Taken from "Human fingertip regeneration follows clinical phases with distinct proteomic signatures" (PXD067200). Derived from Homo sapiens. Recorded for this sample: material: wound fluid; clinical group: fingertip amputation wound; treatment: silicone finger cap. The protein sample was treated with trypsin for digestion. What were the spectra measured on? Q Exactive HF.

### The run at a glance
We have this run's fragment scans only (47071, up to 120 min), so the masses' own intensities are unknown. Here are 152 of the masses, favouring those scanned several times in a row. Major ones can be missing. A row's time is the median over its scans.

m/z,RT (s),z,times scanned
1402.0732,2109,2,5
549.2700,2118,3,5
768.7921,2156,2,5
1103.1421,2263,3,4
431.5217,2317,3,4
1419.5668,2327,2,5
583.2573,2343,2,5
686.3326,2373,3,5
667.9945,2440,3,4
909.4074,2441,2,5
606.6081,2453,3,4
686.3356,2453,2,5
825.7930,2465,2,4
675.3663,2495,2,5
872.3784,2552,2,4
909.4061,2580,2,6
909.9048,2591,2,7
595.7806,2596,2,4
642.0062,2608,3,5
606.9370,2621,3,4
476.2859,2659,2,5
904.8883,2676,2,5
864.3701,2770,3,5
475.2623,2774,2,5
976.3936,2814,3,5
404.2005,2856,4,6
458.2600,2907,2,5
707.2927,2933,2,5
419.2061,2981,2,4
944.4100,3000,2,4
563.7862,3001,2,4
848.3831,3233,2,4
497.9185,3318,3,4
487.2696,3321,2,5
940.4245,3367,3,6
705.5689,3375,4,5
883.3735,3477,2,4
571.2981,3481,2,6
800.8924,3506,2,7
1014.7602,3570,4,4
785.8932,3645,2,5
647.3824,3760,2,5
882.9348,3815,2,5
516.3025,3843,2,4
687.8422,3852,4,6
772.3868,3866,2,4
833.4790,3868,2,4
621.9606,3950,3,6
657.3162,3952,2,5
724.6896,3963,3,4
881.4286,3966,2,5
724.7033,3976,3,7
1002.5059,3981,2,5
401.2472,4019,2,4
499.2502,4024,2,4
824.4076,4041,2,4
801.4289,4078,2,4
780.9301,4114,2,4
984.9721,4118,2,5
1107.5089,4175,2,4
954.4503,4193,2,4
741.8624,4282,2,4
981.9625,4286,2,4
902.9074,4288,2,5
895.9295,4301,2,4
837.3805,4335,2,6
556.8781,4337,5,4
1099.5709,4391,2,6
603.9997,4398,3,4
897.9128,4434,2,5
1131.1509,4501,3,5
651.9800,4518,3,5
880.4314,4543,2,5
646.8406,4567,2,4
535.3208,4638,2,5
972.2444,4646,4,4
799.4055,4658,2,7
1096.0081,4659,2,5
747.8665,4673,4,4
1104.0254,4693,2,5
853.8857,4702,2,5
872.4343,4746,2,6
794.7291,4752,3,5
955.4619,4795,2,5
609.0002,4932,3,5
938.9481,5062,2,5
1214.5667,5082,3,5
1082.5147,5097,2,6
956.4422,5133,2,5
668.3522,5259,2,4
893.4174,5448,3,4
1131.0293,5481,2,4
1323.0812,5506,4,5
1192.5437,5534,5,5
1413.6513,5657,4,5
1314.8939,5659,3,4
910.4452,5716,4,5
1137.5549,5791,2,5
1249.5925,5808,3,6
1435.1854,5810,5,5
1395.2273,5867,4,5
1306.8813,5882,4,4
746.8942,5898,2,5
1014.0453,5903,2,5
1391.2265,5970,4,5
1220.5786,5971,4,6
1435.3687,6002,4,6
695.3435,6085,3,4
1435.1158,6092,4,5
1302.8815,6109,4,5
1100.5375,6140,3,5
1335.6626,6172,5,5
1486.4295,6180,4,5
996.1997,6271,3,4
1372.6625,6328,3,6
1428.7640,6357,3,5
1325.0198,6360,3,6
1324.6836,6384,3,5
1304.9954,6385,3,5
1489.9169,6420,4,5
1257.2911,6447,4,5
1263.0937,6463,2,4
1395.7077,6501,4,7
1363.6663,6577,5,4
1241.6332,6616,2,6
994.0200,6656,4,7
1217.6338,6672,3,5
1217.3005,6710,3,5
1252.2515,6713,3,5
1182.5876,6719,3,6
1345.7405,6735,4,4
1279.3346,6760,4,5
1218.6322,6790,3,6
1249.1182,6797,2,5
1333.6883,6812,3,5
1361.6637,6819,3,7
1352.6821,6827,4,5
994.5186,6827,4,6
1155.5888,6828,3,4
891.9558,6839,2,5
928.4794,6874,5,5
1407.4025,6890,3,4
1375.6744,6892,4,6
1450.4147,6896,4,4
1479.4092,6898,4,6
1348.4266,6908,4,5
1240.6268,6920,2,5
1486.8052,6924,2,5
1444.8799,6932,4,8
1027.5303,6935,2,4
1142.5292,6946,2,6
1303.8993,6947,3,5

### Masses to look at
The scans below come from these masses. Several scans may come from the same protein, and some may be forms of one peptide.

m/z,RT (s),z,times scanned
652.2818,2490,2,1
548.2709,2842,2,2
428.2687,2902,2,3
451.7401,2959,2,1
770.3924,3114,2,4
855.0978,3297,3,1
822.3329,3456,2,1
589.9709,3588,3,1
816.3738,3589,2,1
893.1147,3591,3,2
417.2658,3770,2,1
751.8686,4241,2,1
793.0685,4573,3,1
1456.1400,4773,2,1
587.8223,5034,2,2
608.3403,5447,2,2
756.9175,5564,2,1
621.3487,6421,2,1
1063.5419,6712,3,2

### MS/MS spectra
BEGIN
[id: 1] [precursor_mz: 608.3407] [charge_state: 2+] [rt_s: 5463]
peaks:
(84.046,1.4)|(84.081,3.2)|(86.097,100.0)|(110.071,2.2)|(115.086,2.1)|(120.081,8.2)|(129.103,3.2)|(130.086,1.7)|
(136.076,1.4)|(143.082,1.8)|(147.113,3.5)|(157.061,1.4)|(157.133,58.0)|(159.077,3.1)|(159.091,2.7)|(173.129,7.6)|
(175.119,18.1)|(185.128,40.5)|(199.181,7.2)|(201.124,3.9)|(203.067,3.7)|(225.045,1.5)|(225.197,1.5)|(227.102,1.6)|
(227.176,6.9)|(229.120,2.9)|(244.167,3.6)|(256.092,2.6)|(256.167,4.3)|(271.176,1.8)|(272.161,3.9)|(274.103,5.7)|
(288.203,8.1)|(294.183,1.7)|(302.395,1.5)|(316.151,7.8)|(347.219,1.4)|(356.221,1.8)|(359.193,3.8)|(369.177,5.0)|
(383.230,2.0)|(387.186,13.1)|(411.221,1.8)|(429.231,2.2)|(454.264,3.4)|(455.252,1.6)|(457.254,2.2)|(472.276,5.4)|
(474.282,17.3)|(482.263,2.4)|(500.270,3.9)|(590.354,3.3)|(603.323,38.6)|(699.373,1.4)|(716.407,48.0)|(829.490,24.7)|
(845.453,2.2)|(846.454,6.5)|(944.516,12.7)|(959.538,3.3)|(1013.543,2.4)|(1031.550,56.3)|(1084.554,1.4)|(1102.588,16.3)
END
Putative peptide: LASDLLEWIR [confident]
From: Alpha-actinin-1 (ACTN1, P12814) (or a close relative)
Ions assigned: 84.046 is imm E-H2O, 86.097 is imm L/I, 157.133 is a(2), 159.077 is internal AS, 159.091 is imm W, 175.119 is y(1), 185.128 is b(2), 199.181 is internal LL-CO, 201.124 is internal DL-CO, 203.067 is internal SD, 227.176 is internal LL, 229.120 is internal DL, 244.167 is a(3), 256.092 is internal ASD-H2O, 271.176 is y(2)-NH3, 272.161 is b(3), 274.103 is internal ASD, 288.203 is y(2), 316.151 is internal SDL, 359.193 is a(4), 369.177 is b(4)-H2O, 387.186 is b(4), 429.231 is internal SDLL, 457.254 is y(3)-NH3, 472.276 is a(5), 474.282 is y(3), 482.263 is b(5)-H2O, 500.270 is b(5), 603.323 is y(4), 699.373 is y(5)-NH3, 716.407 is y(5), 829.490 is y(6), 944.516 is y(7), 1013.543 is y(8)-H2O, 1031.550 is y(8), 1102.588 is y(9)

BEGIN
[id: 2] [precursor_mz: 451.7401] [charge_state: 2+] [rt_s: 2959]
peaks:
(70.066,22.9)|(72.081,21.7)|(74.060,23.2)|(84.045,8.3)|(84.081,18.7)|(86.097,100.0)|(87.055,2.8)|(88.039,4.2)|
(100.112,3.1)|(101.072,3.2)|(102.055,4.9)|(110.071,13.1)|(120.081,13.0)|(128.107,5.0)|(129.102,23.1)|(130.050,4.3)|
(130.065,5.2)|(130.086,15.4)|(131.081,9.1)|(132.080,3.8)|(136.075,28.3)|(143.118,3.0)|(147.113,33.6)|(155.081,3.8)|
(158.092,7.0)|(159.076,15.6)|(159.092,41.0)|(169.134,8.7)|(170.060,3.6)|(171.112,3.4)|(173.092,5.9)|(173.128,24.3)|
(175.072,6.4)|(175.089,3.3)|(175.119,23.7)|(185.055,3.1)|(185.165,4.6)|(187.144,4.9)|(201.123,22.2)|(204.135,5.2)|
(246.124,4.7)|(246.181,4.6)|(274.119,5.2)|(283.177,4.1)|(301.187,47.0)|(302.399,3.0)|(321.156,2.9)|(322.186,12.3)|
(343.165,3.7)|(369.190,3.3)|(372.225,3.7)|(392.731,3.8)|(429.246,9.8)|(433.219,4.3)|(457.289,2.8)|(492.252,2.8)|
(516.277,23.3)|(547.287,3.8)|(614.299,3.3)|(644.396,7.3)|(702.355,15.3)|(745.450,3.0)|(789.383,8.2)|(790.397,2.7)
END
Putative peptide: LSWSGAPGK [confident]
From: Collagen alpha-1(XII) chain (COL12A1, Q99715)
Ions assigned: 70.066 is imm P, 84.081 is imm K-NH3, 86.097 is imm L/I, 129.102 is y(1)-H2O, 130.086 is y(1)-NH3, 147.113 is y(1), 155.081 is internal PG, 159.092 is imm W, 173.128 is a(2), 201.123 is b(2), 204.135 is y(2), 246.124 is internal SW-CO, 274.119 is internal SW, 283.177 is y(3)-H2O, 301.187 is y(3), 343.165 is y(7)-NH3++, 369.190 is b(3)-H2O, 372.225 is y(4), 429.246 is y(5), 516.277 is y(6), 702.355 is y(7), 789.383 is y(8)

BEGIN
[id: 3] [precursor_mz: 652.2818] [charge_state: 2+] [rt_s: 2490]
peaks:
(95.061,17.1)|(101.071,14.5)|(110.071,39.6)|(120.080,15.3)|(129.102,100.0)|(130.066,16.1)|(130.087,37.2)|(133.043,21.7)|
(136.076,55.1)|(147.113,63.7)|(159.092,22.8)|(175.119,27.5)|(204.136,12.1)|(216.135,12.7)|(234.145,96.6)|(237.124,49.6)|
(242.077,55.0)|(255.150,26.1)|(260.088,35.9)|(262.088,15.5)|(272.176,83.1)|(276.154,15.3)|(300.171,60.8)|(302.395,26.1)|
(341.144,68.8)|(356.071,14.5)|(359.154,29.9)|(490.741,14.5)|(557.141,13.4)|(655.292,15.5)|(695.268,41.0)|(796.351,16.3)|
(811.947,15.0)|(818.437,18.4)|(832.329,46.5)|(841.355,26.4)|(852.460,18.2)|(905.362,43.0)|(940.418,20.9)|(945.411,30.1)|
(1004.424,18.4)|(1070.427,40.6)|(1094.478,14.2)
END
Putative peptide: [Formyl]-GSSVIHC[Carbamidomethyl]DADSK [possible]; or GSS[Formyl]VIHC[Carbamidomethyl]DADSK [unlikely]; or GS[Formyl]SVIHC[Carbamidomethyl]DADSK [unlikely]
From: C4b-binding protein alpha chain (C4BPA, P04003)
Ions assigned under the best match: 110.071 is imm H, 129.102 is y(1)-H2O, 130.087 is y(1)-NH3, 133.043 is imm C(cam), 147.113 is y(1), 216.135 is y(2)-H2O, 234.145 is y(2), 242.077 is b(3)-H2O, 260.088 is b(3), 341.144 is b(4)-H2O, 359.154 is b(4), 695.268 is y(6), 832.329 is y(7), 945.411 is y(8), 1070.427 is b(10)

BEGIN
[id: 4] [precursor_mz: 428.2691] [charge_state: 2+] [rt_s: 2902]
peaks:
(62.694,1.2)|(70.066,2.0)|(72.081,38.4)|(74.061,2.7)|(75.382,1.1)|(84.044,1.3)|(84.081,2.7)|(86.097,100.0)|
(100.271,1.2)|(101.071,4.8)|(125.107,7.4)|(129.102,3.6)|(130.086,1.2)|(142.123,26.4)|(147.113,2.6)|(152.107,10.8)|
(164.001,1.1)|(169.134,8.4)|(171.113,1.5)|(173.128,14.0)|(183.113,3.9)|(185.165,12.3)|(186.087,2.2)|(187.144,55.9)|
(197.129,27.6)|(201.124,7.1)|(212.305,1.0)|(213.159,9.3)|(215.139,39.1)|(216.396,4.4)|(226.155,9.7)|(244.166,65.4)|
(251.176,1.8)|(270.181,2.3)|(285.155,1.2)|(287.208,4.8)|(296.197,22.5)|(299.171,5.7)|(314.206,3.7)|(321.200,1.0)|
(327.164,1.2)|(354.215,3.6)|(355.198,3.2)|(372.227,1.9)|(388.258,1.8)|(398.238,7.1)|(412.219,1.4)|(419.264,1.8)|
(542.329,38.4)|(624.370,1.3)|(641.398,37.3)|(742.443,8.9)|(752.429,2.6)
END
Putative peptide: LTVS[Dehydrated]NVLK [probable]
From: Transferrin receptor protein 1 (TFRC, P02786)
Ions assigned: 72.081 is imm V, 74.061 is imm T, 84.081 is imm K-NH3, 86.097 is imm L/I, 129.102 is y(1)-H2O, 130.086 is y(1)-NH3, 147.113 is y(1), 173.128 is internal TV-CO, 183.113 is internal TV-H2O, 185.165 is internal VL-CO, 187.144 is a(2), 197.129 is b(2)-H2O, 201.124 is internal TV, 213.159 is internal VL, 215.139 is b(2), 296.197 is b(3)-H2O, 314.206 is b(3), 321.200 is y(6)++, 419.264 is p-H2O++, 542.329 is y(5), 624.370 is y(6)-NH3, 641.398 is y(6), 742.443 is y(7)

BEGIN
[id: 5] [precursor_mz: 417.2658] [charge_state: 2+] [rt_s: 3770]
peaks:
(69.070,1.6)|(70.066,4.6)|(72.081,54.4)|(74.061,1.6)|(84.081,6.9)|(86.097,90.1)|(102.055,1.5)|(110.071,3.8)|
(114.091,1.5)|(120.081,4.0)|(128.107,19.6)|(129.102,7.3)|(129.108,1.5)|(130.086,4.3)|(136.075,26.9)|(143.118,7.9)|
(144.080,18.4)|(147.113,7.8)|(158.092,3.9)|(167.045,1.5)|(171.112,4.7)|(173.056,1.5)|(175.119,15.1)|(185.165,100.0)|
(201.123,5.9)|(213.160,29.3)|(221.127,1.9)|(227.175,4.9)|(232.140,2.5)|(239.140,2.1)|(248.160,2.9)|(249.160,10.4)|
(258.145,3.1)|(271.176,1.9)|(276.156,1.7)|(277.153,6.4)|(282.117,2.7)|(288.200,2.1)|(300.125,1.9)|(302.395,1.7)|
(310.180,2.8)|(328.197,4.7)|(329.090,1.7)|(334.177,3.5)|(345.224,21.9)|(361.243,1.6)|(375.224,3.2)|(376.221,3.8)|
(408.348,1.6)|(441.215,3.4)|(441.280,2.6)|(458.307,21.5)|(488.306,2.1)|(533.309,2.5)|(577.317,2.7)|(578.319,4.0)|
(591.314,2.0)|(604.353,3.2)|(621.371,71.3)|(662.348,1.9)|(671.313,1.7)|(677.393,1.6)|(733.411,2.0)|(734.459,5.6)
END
Putative peptide: VIYLGLR [confident]
From: Collagen alpha-1(XV) chain (COL15A1, P39059)
Ions assigned: 72.081 is imm V, 86.097 is imm L/I, 136.075 is imm Y, 143.118 is internal LG-CO, 158.092 is y(1)-NH3, 171.112 is internal LG, 175.119 is y(1), 185.165 is a(2), 213.160 is b(2), 249.160 is internal IY-CO, 271.176 is y(2)-NH3, 277.153 is internal IY, 288.200 is y(2), 328.197 is y(3)-NH3, 334.177 is internal YLG, 345.224 is y(3), 376.221 is b(3), 441.280 is y(4)-NH3, 458.307 is y(4), 621.371 is y(5), 734.459 is y(6)

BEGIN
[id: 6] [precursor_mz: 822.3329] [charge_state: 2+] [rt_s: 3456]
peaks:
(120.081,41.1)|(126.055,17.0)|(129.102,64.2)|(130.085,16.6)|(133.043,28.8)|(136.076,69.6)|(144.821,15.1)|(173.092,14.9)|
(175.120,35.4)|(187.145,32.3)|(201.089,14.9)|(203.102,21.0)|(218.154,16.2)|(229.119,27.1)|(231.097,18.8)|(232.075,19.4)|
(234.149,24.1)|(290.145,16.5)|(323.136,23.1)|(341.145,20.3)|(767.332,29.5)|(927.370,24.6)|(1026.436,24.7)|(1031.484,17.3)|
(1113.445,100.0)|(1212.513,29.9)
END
Putative peptide: EAAC[Carbamidomethyl]VWC[Carbamidomethyl]NGEEYR [confident]
From: Hepatocyte growth factor-like protein (MST1, P26927)
Ions assigned: 133.043 is imm C(cam), 136.076 is imm Y, 173.092 is a(2), 175.120 is y(1), 201.089 is b(2), 232.075 is internal AC[Carbamidomethyl], 767.332 is y(6), 927.370 is y(7), 1113.445 is y(8), 1212.513 is y(9)

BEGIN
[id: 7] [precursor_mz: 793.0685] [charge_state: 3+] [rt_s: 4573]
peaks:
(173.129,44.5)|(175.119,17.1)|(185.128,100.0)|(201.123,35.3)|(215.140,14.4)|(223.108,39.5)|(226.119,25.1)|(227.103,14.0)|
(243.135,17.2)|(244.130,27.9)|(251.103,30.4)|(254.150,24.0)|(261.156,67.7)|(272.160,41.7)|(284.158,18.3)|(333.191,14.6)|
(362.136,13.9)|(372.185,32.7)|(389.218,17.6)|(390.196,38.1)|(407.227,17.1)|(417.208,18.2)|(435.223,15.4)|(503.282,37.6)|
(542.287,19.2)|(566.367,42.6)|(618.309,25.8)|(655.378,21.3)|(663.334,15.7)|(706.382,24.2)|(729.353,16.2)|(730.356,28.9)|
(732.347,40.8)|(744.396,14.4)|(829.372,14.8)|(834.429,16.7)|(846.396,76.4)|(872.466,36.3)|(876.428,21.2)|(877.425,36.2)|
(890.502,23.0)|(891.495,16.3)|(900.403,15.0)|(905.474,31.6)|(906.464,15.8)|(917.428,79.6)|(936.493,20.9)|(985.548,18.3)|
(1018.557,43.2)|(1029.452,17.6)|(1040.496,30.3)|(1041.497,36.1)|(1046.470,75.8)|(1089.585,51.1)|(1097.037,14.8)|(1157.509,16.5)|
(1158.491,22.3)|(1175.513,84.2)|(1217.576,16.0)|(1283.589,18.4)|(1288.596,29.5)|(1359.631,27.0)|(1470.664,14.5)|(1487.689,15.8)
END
Putative peptide: LASYLDKVQALEEANNDLENK [confident]
From: Keratin, type I cytoskeletal 9 (KRT9, P35527) (or a close relative)
Ions assigned: 185.128 is b(2), 223.108 is internal SY-CO, 243.135 is y(4)-H2O++, 244.130 is y(2)-NH3, 251.103 is internal SY, 254.150 is b(3)-H2O, 261.156 is y(2), 272.160 is b(3), 372.185 is y(3)-H2O, 390.196 is y(3), 407.227 is a(4), 417.208 is b(4)-H2O, 435.223 is b(4), 503.282 is y(4), 618.309 is y(5), 663.334 is b(6), 732.347 is y(6), 829.372 is y(7)-NH3, 846.396 is y(7), 890.502 is b(8), 900.403 is y(8)-NH3, 917.428 is y(8), 1018.557 is b(9), 1029.452 is y(9)-NH3, 1046.470 is y(9), 1089.585 is b(10), 1097.037 is y(19)++, 1157.509 is y(10)-H2O, 1158.491 is y(10)-NH3, 1175.513 is y(10), 1288.596 is y(11), 1359.631 is y(12), 1470.664 is y(13)-NH3, 1487.689 is y(13)

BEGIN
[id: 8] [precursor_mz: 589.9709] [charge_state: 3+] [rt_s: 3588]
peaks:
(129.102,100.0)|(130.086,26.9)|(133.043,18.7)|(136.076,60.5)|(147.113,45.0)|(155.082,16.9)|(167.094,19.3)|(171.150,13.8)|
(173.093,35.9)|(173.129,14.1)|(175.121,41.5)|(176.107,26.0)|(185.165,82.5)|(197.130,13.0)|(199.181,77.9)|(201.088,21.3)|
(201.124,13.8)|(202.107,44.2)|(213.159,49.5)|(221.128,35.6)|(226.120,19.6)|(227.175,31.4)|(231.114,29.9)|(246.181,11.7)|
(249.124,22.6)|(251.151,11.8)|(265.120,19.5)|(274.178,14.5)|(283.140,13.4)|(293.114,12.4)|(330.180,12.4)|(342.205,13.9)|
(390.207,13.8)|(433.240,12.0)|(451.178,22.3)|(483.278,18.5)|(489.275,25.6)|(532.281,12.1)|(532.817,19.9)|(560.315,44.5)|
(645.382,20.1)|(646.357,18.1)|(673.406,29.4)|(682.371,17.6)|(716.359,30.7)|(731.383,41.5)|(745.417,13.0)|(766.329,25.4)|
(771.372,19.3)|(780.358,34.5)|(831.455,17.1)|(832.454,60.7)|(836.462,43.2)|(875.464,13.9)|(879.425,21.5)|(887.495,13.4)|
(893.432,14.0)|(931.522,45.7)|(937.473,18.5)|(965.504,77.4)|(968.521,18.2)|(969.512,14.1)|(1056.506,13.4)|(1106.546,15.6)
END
Putative peptide: ILAGDKNYITM[Oxidation]DELR [probable]
From: Alpha-actinin-1 (ACTN1, P12814)
Ions assigned: 136.076 is imm Y, 175.121 is y(1), 199.181 is a(2), 227.175 is b(2), 532.281 is y(4), 716.359 is y(6)-CH4SO, 771.372 is y(13)++, 780.358 is y(6), 875.464 is b(8), 893.432 is y(7), 1056.506 is y(8), 1106.546 is y(9)-CH4SO
Likely co-fragmented peptide: FTVSVNVAAGSK, 2+, precursor 590.32. Ions: 147.113 is y(1), 249.124 is b(2), 433.240 is y(5), 646.357 is y(7), 832.454 is y(9), 931.522 is y(10)

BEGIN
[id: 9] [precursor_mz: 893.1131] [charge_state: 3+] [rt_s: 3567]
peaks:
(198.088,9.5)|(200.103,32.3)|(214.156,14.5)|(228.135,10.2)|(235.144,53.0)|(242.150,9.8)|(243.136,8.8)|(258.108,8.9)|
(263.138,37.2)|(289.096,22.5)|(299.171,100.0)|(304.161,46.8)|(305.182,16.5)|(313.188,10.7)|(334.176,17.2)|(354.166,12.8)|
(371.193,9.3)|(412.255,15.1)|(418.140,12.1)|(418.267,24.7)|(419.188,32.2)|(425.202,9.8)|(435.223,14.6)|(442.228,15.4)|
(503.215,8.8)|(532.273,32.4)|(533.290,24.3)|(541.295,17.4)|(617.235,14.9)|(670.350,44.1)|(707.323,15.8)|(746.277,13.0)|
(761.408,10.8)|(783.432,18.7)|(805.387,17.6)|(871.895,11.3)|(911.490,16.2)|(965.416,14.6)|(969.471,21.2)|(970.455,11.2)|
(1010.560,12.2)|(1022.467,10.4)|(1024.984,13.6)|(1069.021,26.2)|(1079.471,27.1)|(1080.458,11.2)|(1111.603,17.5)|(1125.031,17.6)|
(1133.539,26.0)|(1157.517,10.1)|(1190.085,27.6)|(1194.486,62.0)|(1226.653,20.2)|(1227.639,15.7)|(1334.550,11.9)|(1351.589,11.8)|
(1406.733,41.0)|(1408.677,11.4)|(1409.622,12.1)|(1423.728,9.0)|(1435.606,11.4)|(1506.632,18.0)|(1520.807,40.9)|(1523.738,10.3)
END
Putative peptide: no reliable match

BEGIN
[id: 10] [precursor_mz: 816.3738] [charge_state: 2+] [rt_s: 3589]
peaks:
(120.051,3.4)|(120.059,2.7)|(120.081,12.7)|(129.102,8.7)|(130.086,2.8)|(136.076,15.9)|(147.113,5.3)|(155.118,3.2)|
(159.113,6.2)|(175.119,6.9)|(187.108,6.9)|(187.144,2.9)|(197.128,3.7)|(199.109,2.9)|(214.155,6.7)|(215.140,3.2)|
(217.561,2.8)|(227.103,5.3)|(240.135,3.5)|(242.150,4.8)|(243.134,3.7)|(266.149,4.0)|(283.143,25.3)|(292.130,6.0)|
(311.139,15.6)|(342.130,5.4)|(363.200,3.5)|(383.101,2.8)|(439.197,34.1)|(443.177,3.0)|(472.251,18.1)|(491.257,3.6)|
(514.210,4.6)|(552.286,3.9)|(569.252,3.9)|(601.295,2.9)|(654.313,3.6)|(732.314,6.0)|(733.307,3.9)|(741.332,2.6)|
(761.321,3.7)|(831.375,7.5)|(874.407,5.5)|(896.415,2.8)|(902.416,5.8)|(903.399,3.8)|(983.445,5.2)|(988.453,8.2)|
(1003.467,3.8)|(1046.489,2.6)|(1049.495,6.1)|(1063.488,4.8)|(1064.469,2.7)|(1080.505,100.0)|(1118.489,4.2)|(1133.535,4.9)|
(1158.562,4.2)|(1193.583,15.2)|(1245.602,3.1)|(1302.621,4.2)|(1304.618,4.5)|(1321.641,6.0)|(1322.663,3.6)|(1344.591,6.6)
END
Putative peptide: SVTPEDTAVYYC[Carbamidomethyl]AR [confident]
From: Immunoglobulin heavy variable 6-1 (IGHV6-1, A0A0B4J1U7)
Ions assigned: 136.076 is imm Y, 159.113 is a(2), 175.119 is y(1), 187.108 is b(2), 569.252 is y(4), 732.314 is y(5), 831.375 is y(6), 902.416 is y(7), 1003.467 is y(8), 1063.488 is b(10), 1118.489 is y(9), 1344.591 is y(11)

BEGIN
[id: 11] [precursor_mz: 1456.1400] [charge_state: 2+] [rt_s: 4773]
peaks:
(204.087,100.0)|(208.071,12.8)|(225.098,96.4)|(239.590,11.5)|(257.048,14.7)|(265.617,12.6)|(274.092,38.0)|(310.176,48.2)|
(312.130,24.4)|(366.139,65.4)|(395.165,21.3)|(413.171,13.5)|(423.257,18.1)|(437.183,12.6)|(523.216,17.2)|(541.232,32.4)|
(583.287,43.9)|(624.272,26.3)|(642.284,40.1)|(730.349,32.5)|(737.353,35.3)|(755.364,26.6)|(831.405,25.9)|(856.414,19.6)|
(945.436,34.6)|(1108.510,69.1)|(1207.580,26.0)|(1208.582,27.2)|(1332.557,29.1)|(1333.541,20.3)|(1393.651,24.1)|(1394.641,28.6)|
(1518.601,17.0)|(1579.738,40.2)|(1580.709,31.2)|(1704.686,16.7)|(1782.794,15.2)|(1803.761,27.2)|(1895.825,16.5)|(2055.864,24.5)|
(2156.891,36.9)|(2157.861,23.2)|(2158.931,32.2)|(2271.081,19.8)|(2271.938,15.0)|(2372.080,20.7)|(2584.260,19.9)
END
Putative peptide: SHSTQTLTC[Carbamidomethyl]NSDGEWVYNTFC[Carbamidomethyl]IYK [confident]
From: C4b-binding protein alpha chain (C4BPA, P04003)
Ions assigned: 225.098 is b(2), 310.176 is y(2), 312.130 is b(3), 395.165 is b(4)-H2O, 413.171 is b(4), 423.257 is y(3), 437.183 is internal C[Carbamidomethyl]IY, 523.216 is b(5)-H2O, 541.232 is b(5), 583.287 is y(4), 624.272 is b(6)-H2O, 642.284 is b(6), 730.349 is y(5), 737.353 is b(7)-H2O, 755.364 is b(7), 831.405 is y(6), 856.414 is b(8), 945.436 is y(7), 1108.510 is y(8), 1207.580 is y(9), 1208.582 is y(9) 13C, 1332.557 is b(12), 1393.651 is y(10), 1518.601 is b(14), 1579.738 is y(12), 1704.686 is b(15), 1803.761 is b(16), 1895.825 is y(15), 2055.864 is y(16), 2156.891 is y(17)

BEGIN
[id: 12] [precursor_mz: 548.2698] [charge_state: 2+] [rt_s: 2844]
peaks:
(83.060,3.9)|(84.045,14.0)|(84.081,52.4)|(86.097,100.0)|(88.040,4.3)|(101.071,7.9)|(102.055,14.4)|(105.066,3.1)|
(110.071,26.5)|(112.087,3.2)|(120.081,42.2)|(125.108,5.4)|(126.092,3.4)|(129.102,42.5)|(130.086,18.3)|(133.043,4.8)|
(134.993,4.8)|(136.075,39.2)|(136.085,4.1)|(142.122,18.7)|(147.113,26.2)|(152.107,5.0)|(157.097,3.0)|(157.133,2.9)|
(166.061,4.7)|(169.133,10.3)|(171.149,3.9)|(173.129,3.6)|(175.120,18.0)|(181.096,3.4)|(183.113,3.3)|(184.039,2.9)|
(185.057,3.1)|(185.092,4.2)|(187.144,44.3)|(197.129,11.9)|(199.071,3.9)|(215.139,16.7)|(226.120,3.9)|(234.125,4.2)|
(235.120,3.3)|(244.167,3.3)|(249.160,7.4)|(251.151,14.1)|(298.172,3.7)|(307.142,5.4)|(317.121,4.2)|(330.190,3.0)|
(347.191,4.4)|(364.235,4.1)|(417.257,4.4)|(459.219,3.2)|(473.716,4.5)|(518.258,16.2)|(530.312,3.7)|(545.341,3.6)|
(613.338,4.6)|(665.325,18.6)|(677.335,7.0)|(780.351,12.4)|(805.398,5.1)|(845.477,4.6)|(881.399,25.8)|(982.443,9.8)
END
Putative peptide: LTTDFGNAEK [confident]
From: Transferrin receptor protein 1 (TFRC, P02786)
Ions assigned: 84.045 is imm E-H2O, 84.081 is imm K-NH3, 86.097 is imm L/I, 88.040 is imm D, 102.055 is imm E, 120.081 is imm F, 129.102 is y(1)-H2O, 130.086 is y(1)-NH3, 147.113 is y(1), 187.144 is a(2), 197.129 is b(2)-H2O, 215.139 is b(2), 298.172 is b(3)-H2O, 347.191 is y(3), 518.258 is y(5), 665.325 is y(6), 780.351 is y(7), 881.399 is y(8), 982.443 is y(9)

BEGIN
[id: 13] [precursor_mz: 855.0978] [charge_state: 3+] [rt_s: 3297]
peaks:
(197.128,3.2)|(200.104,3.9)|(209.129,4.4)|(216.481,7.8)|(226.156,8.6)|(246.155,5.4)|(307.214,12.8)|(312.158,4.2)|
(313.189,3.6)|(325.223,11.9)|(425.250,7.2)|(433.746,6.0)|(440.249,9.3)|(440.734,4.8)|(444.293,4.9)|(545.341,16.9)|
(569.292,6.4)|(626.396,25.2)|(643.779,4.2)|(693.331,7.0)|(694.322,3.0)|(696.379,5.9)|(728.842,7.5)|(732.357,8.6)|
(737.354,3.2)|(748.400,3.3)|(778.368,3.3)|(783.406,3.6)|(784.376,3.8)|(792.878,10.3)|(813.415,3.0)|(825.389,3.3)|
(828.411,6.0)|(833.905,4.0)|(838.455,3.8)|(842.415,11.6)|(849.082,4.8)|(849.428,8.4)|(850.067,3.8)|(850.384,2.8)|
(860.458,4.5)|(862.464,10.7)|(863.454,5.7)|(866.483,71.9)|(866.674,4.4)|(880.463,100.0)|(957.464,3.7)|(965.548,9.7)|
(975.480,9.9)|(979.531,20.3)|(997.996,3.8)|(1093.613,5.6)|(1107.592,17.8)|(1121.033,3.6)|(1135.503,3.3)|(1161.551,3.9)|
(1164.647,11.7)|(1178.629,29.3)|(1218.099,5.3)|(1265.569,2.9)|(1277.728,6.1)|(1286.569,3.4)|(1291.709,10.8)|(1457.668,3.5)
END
Putative peptide: unknown

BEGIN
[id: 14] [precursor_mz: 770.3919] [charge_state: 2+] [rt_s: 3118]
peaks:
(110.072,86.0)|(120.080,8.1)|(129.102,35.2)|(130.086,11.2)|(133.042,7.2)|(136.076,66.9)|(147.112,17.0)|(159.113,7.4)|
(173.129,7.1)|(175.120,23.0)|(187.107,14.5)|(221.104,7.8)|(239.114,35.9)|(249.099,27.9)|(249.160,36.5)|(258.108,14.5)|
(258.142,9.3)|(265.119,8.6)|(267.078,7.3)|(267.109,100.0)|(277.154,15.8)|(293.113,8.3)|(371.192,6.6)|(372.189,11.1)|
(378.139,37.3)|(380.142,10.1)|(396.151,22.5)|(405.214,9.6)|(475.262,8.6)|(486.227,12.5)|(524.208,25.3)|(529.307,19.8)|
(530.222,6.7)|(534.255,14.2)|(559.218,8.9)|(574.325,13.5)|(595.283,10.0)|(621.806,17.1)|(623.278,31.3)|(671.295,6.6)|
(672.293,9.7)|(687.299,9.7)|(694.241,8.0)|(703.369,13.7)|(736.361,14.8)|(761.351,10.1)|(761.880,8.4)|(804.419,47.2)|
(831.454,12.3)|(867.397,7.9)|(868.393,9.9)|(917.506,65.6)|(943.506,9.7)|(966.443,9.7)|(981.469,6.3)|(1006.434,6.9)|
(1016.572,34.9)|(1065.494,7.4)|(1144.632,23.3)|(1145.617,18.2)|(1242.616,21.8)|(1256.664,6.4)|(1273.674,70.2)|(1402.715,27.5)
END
Putative peptide: HEELNLRAK[Carboxymethyl]DEK [unlikely]
Ions assigned: 110.072 is imm H, 129.102 is y(1)-H2O, 130.086 is y(1)-NH3, 147.112 is y(1), 239.114 is a(2), 249.099 is b(2)-H2O, 258.142 is y(2)-H2O, 267.109 is b(2), 378.139 is b(3)-H2O, 396.151 is b(3), 595.283 is a(5), 623.278 is b(5), 736.361 is b(6), 761.880 is p-NH3++, 804.419 is y(6), 917.506 is y(7), 1144.632 is y(9), 1273.674 is y(10), 1402.715 is y(11)

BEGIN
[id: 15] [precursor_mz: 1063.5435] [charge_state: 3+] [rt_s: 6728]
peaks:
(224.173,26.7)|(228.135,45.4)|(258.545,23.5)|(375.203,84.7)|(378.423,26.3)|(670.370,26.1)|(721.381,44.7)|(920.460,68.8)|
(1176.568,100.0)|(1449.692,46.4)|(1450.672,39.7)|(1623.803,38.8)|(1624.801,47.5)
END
Putative peptide: NIFLSPLSISTAFSM[Oxidation]LC[Carbamidomethyl]LGAQDSTLDEIK with an M+1 precursor [possible]
From: Serpin A12 (SERPINA12, Q8IW75), if the peptide is right
Ions assigned: 228.135 is b(2), 375.203 is b(3), 920.460 is y(8), 1176.568 is y(11), 1449.692 is y(13)

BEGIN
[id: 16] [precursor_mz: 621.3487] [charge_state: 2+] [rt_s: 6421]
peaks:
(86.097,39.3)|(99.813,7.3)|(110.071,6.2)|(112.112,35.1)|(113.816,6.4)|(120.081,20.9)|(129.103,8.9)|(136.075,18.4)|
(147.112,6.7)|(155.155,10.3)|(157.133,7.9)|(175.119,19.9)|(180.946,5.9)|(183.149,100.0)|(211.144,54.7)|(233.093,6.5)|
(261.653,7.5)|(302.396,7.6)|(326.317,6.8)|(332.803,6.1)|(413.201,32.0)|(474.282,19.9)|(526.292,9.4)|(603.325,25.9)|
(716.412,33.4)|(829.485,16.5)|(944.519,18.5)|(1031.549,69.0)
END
Against scan 1, this peptide measures about 26.02 Da heavier. Shared peaks include scan 1's y(1), y(3), y(4), y(5), y(6), y(7) and y(8). Moved by the same mass: that scan's b(2) to 211.144, b(4) to 413.201, b(5) to 526.292.
Putative peptide: [Delta:H(2)C(2)]-LASDLLEWIR [likely]
From: Alpha-actinin-1 (ACTN1, P12814) (or a close relative), if the peptide is right
Ions assigned: 86.097 is imm L/I, 112.112 is a(1), 175.119 is y(1), 183.149 is a(2), 211.144 is b(2), 413.201 is b(4), 474.282 is y(3), 526.292 is b(5), 603.325 is y(4), 716.412 is y(5), 829.485 is y(6), 944.519 is y(7), 1031.549 is y(8)

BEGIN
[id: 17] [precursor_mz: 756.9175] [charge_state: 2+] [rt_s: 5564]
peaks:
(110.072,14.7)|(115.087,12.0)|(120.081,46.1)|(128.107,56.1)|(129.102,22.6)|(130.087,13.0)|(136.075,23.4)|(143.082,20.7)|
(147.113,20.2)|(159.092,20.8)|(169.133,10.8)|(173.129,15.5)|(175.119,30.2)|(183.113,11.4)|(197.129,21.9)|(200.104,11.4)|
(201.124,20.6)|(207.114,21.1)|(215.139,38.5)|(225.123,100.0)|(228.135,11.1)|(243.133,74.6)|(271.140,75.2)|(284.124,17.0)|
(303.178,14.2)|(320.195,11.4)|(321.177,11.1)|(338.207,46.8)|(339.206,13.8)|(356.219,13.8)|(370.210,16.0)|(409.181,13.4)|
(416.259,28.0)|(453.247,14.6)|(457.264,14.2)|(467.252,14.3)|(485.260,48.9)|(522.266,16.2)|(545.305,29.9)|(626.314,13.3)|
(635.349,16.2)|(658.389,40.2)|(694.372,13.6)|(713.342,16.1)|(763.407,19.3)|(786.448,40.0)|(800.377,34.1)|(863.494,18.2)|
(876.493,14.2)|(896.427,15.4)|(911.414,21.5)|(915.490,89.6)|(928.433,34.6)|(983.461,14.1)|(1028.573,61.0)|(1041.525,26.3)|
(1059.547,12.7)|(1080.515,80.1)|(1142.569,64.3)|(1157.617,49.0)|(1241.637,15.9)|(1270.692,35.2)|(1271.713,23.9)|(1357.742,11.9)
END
Putative peptide: [Acetyl]-LSLEIEQLELQR [probable]
From: C4b-binding protein alpha chain (C4BPA, P04003)
Ions assigned: 128.107 is a(1), 173.129 is internal SL-CO, 175.119 is y(1), 183.113 is internal SL-H2O, 201.124 is internal SL, 215.139 is a(2), 225.123 is b(2)-H2O, 243.133 is b(2), 303.178 is y(2), 338.207 is b(3)-H2O, 356.219 is b(3), 416.259 is y(3), 457.264 is a(4), 467.252 is b(4)-H2O, 485.260 is b(4), 545.305 is y(4), 658.389 is y(5), 786.448 is y(6), 915.490 is y(7), 1028.573 is y(8), 1157.617 is y(9), 1270.692 is y(10), 1357.742 is y(11)

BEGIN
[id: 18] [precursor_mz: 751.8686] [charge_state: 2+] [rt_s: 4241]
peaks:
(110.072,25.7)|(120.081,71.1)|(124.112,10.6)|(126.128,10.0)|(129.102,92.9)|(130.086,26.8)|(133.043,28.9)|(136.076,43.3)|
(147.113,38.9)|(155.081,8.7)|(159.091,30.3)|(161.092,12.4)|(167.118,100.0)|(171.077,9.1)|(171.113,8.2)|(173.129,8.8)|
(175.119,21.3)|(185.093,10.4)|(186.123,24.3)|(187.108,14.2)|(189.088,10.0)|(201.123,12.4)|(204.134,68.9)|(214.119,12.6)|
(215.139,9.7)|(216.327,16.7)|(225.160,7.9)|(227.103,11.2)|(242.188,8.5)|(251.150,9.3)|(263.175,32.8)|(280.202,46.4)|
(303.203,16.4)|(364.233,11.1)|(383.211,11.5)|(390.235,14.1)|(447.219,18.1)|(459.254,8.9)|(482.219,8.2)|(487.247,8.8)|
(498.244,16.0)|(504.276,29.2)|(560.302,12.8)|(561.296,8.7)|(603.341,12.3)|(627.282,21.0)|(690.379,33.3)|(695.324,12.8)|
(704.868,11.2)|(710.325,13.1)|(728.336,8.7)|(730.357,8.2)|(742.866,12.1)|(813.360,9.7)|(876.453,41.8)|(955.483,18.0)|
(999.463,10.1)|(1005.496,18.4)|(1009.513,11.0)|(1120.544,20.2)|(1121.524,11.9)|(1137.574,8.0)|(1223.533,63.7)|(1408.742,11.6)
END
Putative peptide: unassigned

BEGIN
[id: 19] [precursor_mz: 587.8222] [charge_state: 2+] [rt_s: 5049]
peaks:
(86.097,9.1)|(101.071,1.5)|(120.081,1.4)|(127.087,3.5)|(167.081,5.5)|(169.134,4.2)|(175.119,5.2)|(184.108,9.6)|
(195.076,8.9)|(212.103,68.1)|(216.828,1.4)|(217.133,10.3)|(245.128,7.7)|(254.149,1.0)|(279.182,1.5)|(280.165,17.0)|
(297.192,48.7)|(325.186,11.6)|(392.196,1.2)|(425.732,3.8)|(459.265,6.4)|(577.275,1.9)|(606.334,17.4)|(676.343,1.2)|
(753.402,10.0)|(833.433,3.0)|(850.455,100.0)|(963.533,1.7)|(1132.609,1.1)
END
Putative peptide: GGPLRDYQIR [likely]
From: SWI/SNF-related matrix-associated actin-dependent regulator of chromatin subfamily A member 1 (SMARCA1, P28370), if the peptide is right
Ions assigned: 86.097 is imm L/I, 101.071 is imm Q, 175.119 is y(1), 184.108 is a(3), 212.103 is b(3), 297.192 is a(4), 325.186 is b(4), 425.732 is y(6)++, 676.343 is y(5)-H2O, 833.433 is y(6)-NH3, 850.455 is y(6), 963.533 is y(7)

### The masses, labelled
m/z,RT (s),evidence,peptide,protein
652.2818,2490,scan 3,[Formyl]-GSSVIHC[Carbamidomethyl]DADSK (site uncertain),C4BPA
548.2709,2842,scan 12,LTTDFGNAEK,TFRC
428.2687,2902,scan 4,LTVS[Dehydrated]NVLK,TFRC
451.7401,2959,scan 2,LSWSGAPGK,COL12A1
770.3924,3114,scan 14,HEELNLRAK[Carboxymethyl]DEK (only a guess),-
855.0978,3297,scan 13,unknown,-
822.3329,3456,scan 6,EAAC[Carbamidomethyl]VWC[Carbamidomethyl]NGEEYR,MST1
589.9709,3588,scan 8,ILAGDKNYITM[Oxidation]DELR,ACTN1
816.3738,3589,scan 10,SVTPEDTAVYYC[Carbamidomethyl]AR,IGHV6-1
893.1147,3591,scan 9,unknown,-
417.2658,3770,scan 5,VIYLGLR,COL15A1
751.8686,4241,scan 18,unknown,-
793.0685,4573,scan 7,LASYLDKVQALEEANNDLENK,KRT9 (or a close relative)
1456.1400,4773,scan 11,SHSTQTLTC[Carbamidomethyl]NSDGEWVYNTFC[Carbamidomethyl]IYK,C4BPA
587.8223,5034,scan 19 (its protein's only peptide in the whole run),GGPLRDYQIR (uncertain),"SMARCA1, if the peptide is right (rests on one peptide)"
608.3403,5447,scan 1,LASDLLEWIR,ACTN1 (or a close relative)
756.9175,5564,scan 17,[Acetyl]-LSLEIEQLELQR,C4BPA
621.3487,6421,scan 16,[Delta:H(2)C(2)]-LASDLLEWIR (uncertain),"ACTN1 (or a close relative), if the peptide is right"
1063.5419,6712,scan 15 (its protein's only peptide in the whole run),NIFLSPLSISTAFSM[Oxidation]LC[Carbamidomethyl]LGAQDSTLDEIK with an M+1 precursor (uncertain),"SERPINA12, if the peptide is right (rests on one peptide)"

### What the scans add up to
- Scans 1 and 8: 2 peptides of Alpha-actinin-1 (ACTN1, P12814). These scans cover residues 282-291 and 835-849 of its 892 residues. 1 of the peptides could also come from a close relative. Scan 16 may belong here too.
- Scans 3, 11 and 17: 3 peptides of C4b-binding protein alpha chain (C4BPA, P04003). These scans cover residues 88-111, 275-286 and 574-585 of its 597 residues.
- Scans 4 and 12: 2 peptides of Transferrin receptor protein 1 (TFRC, P02786). These scans cover residues 375-382 and 656-665 of its 760 residues.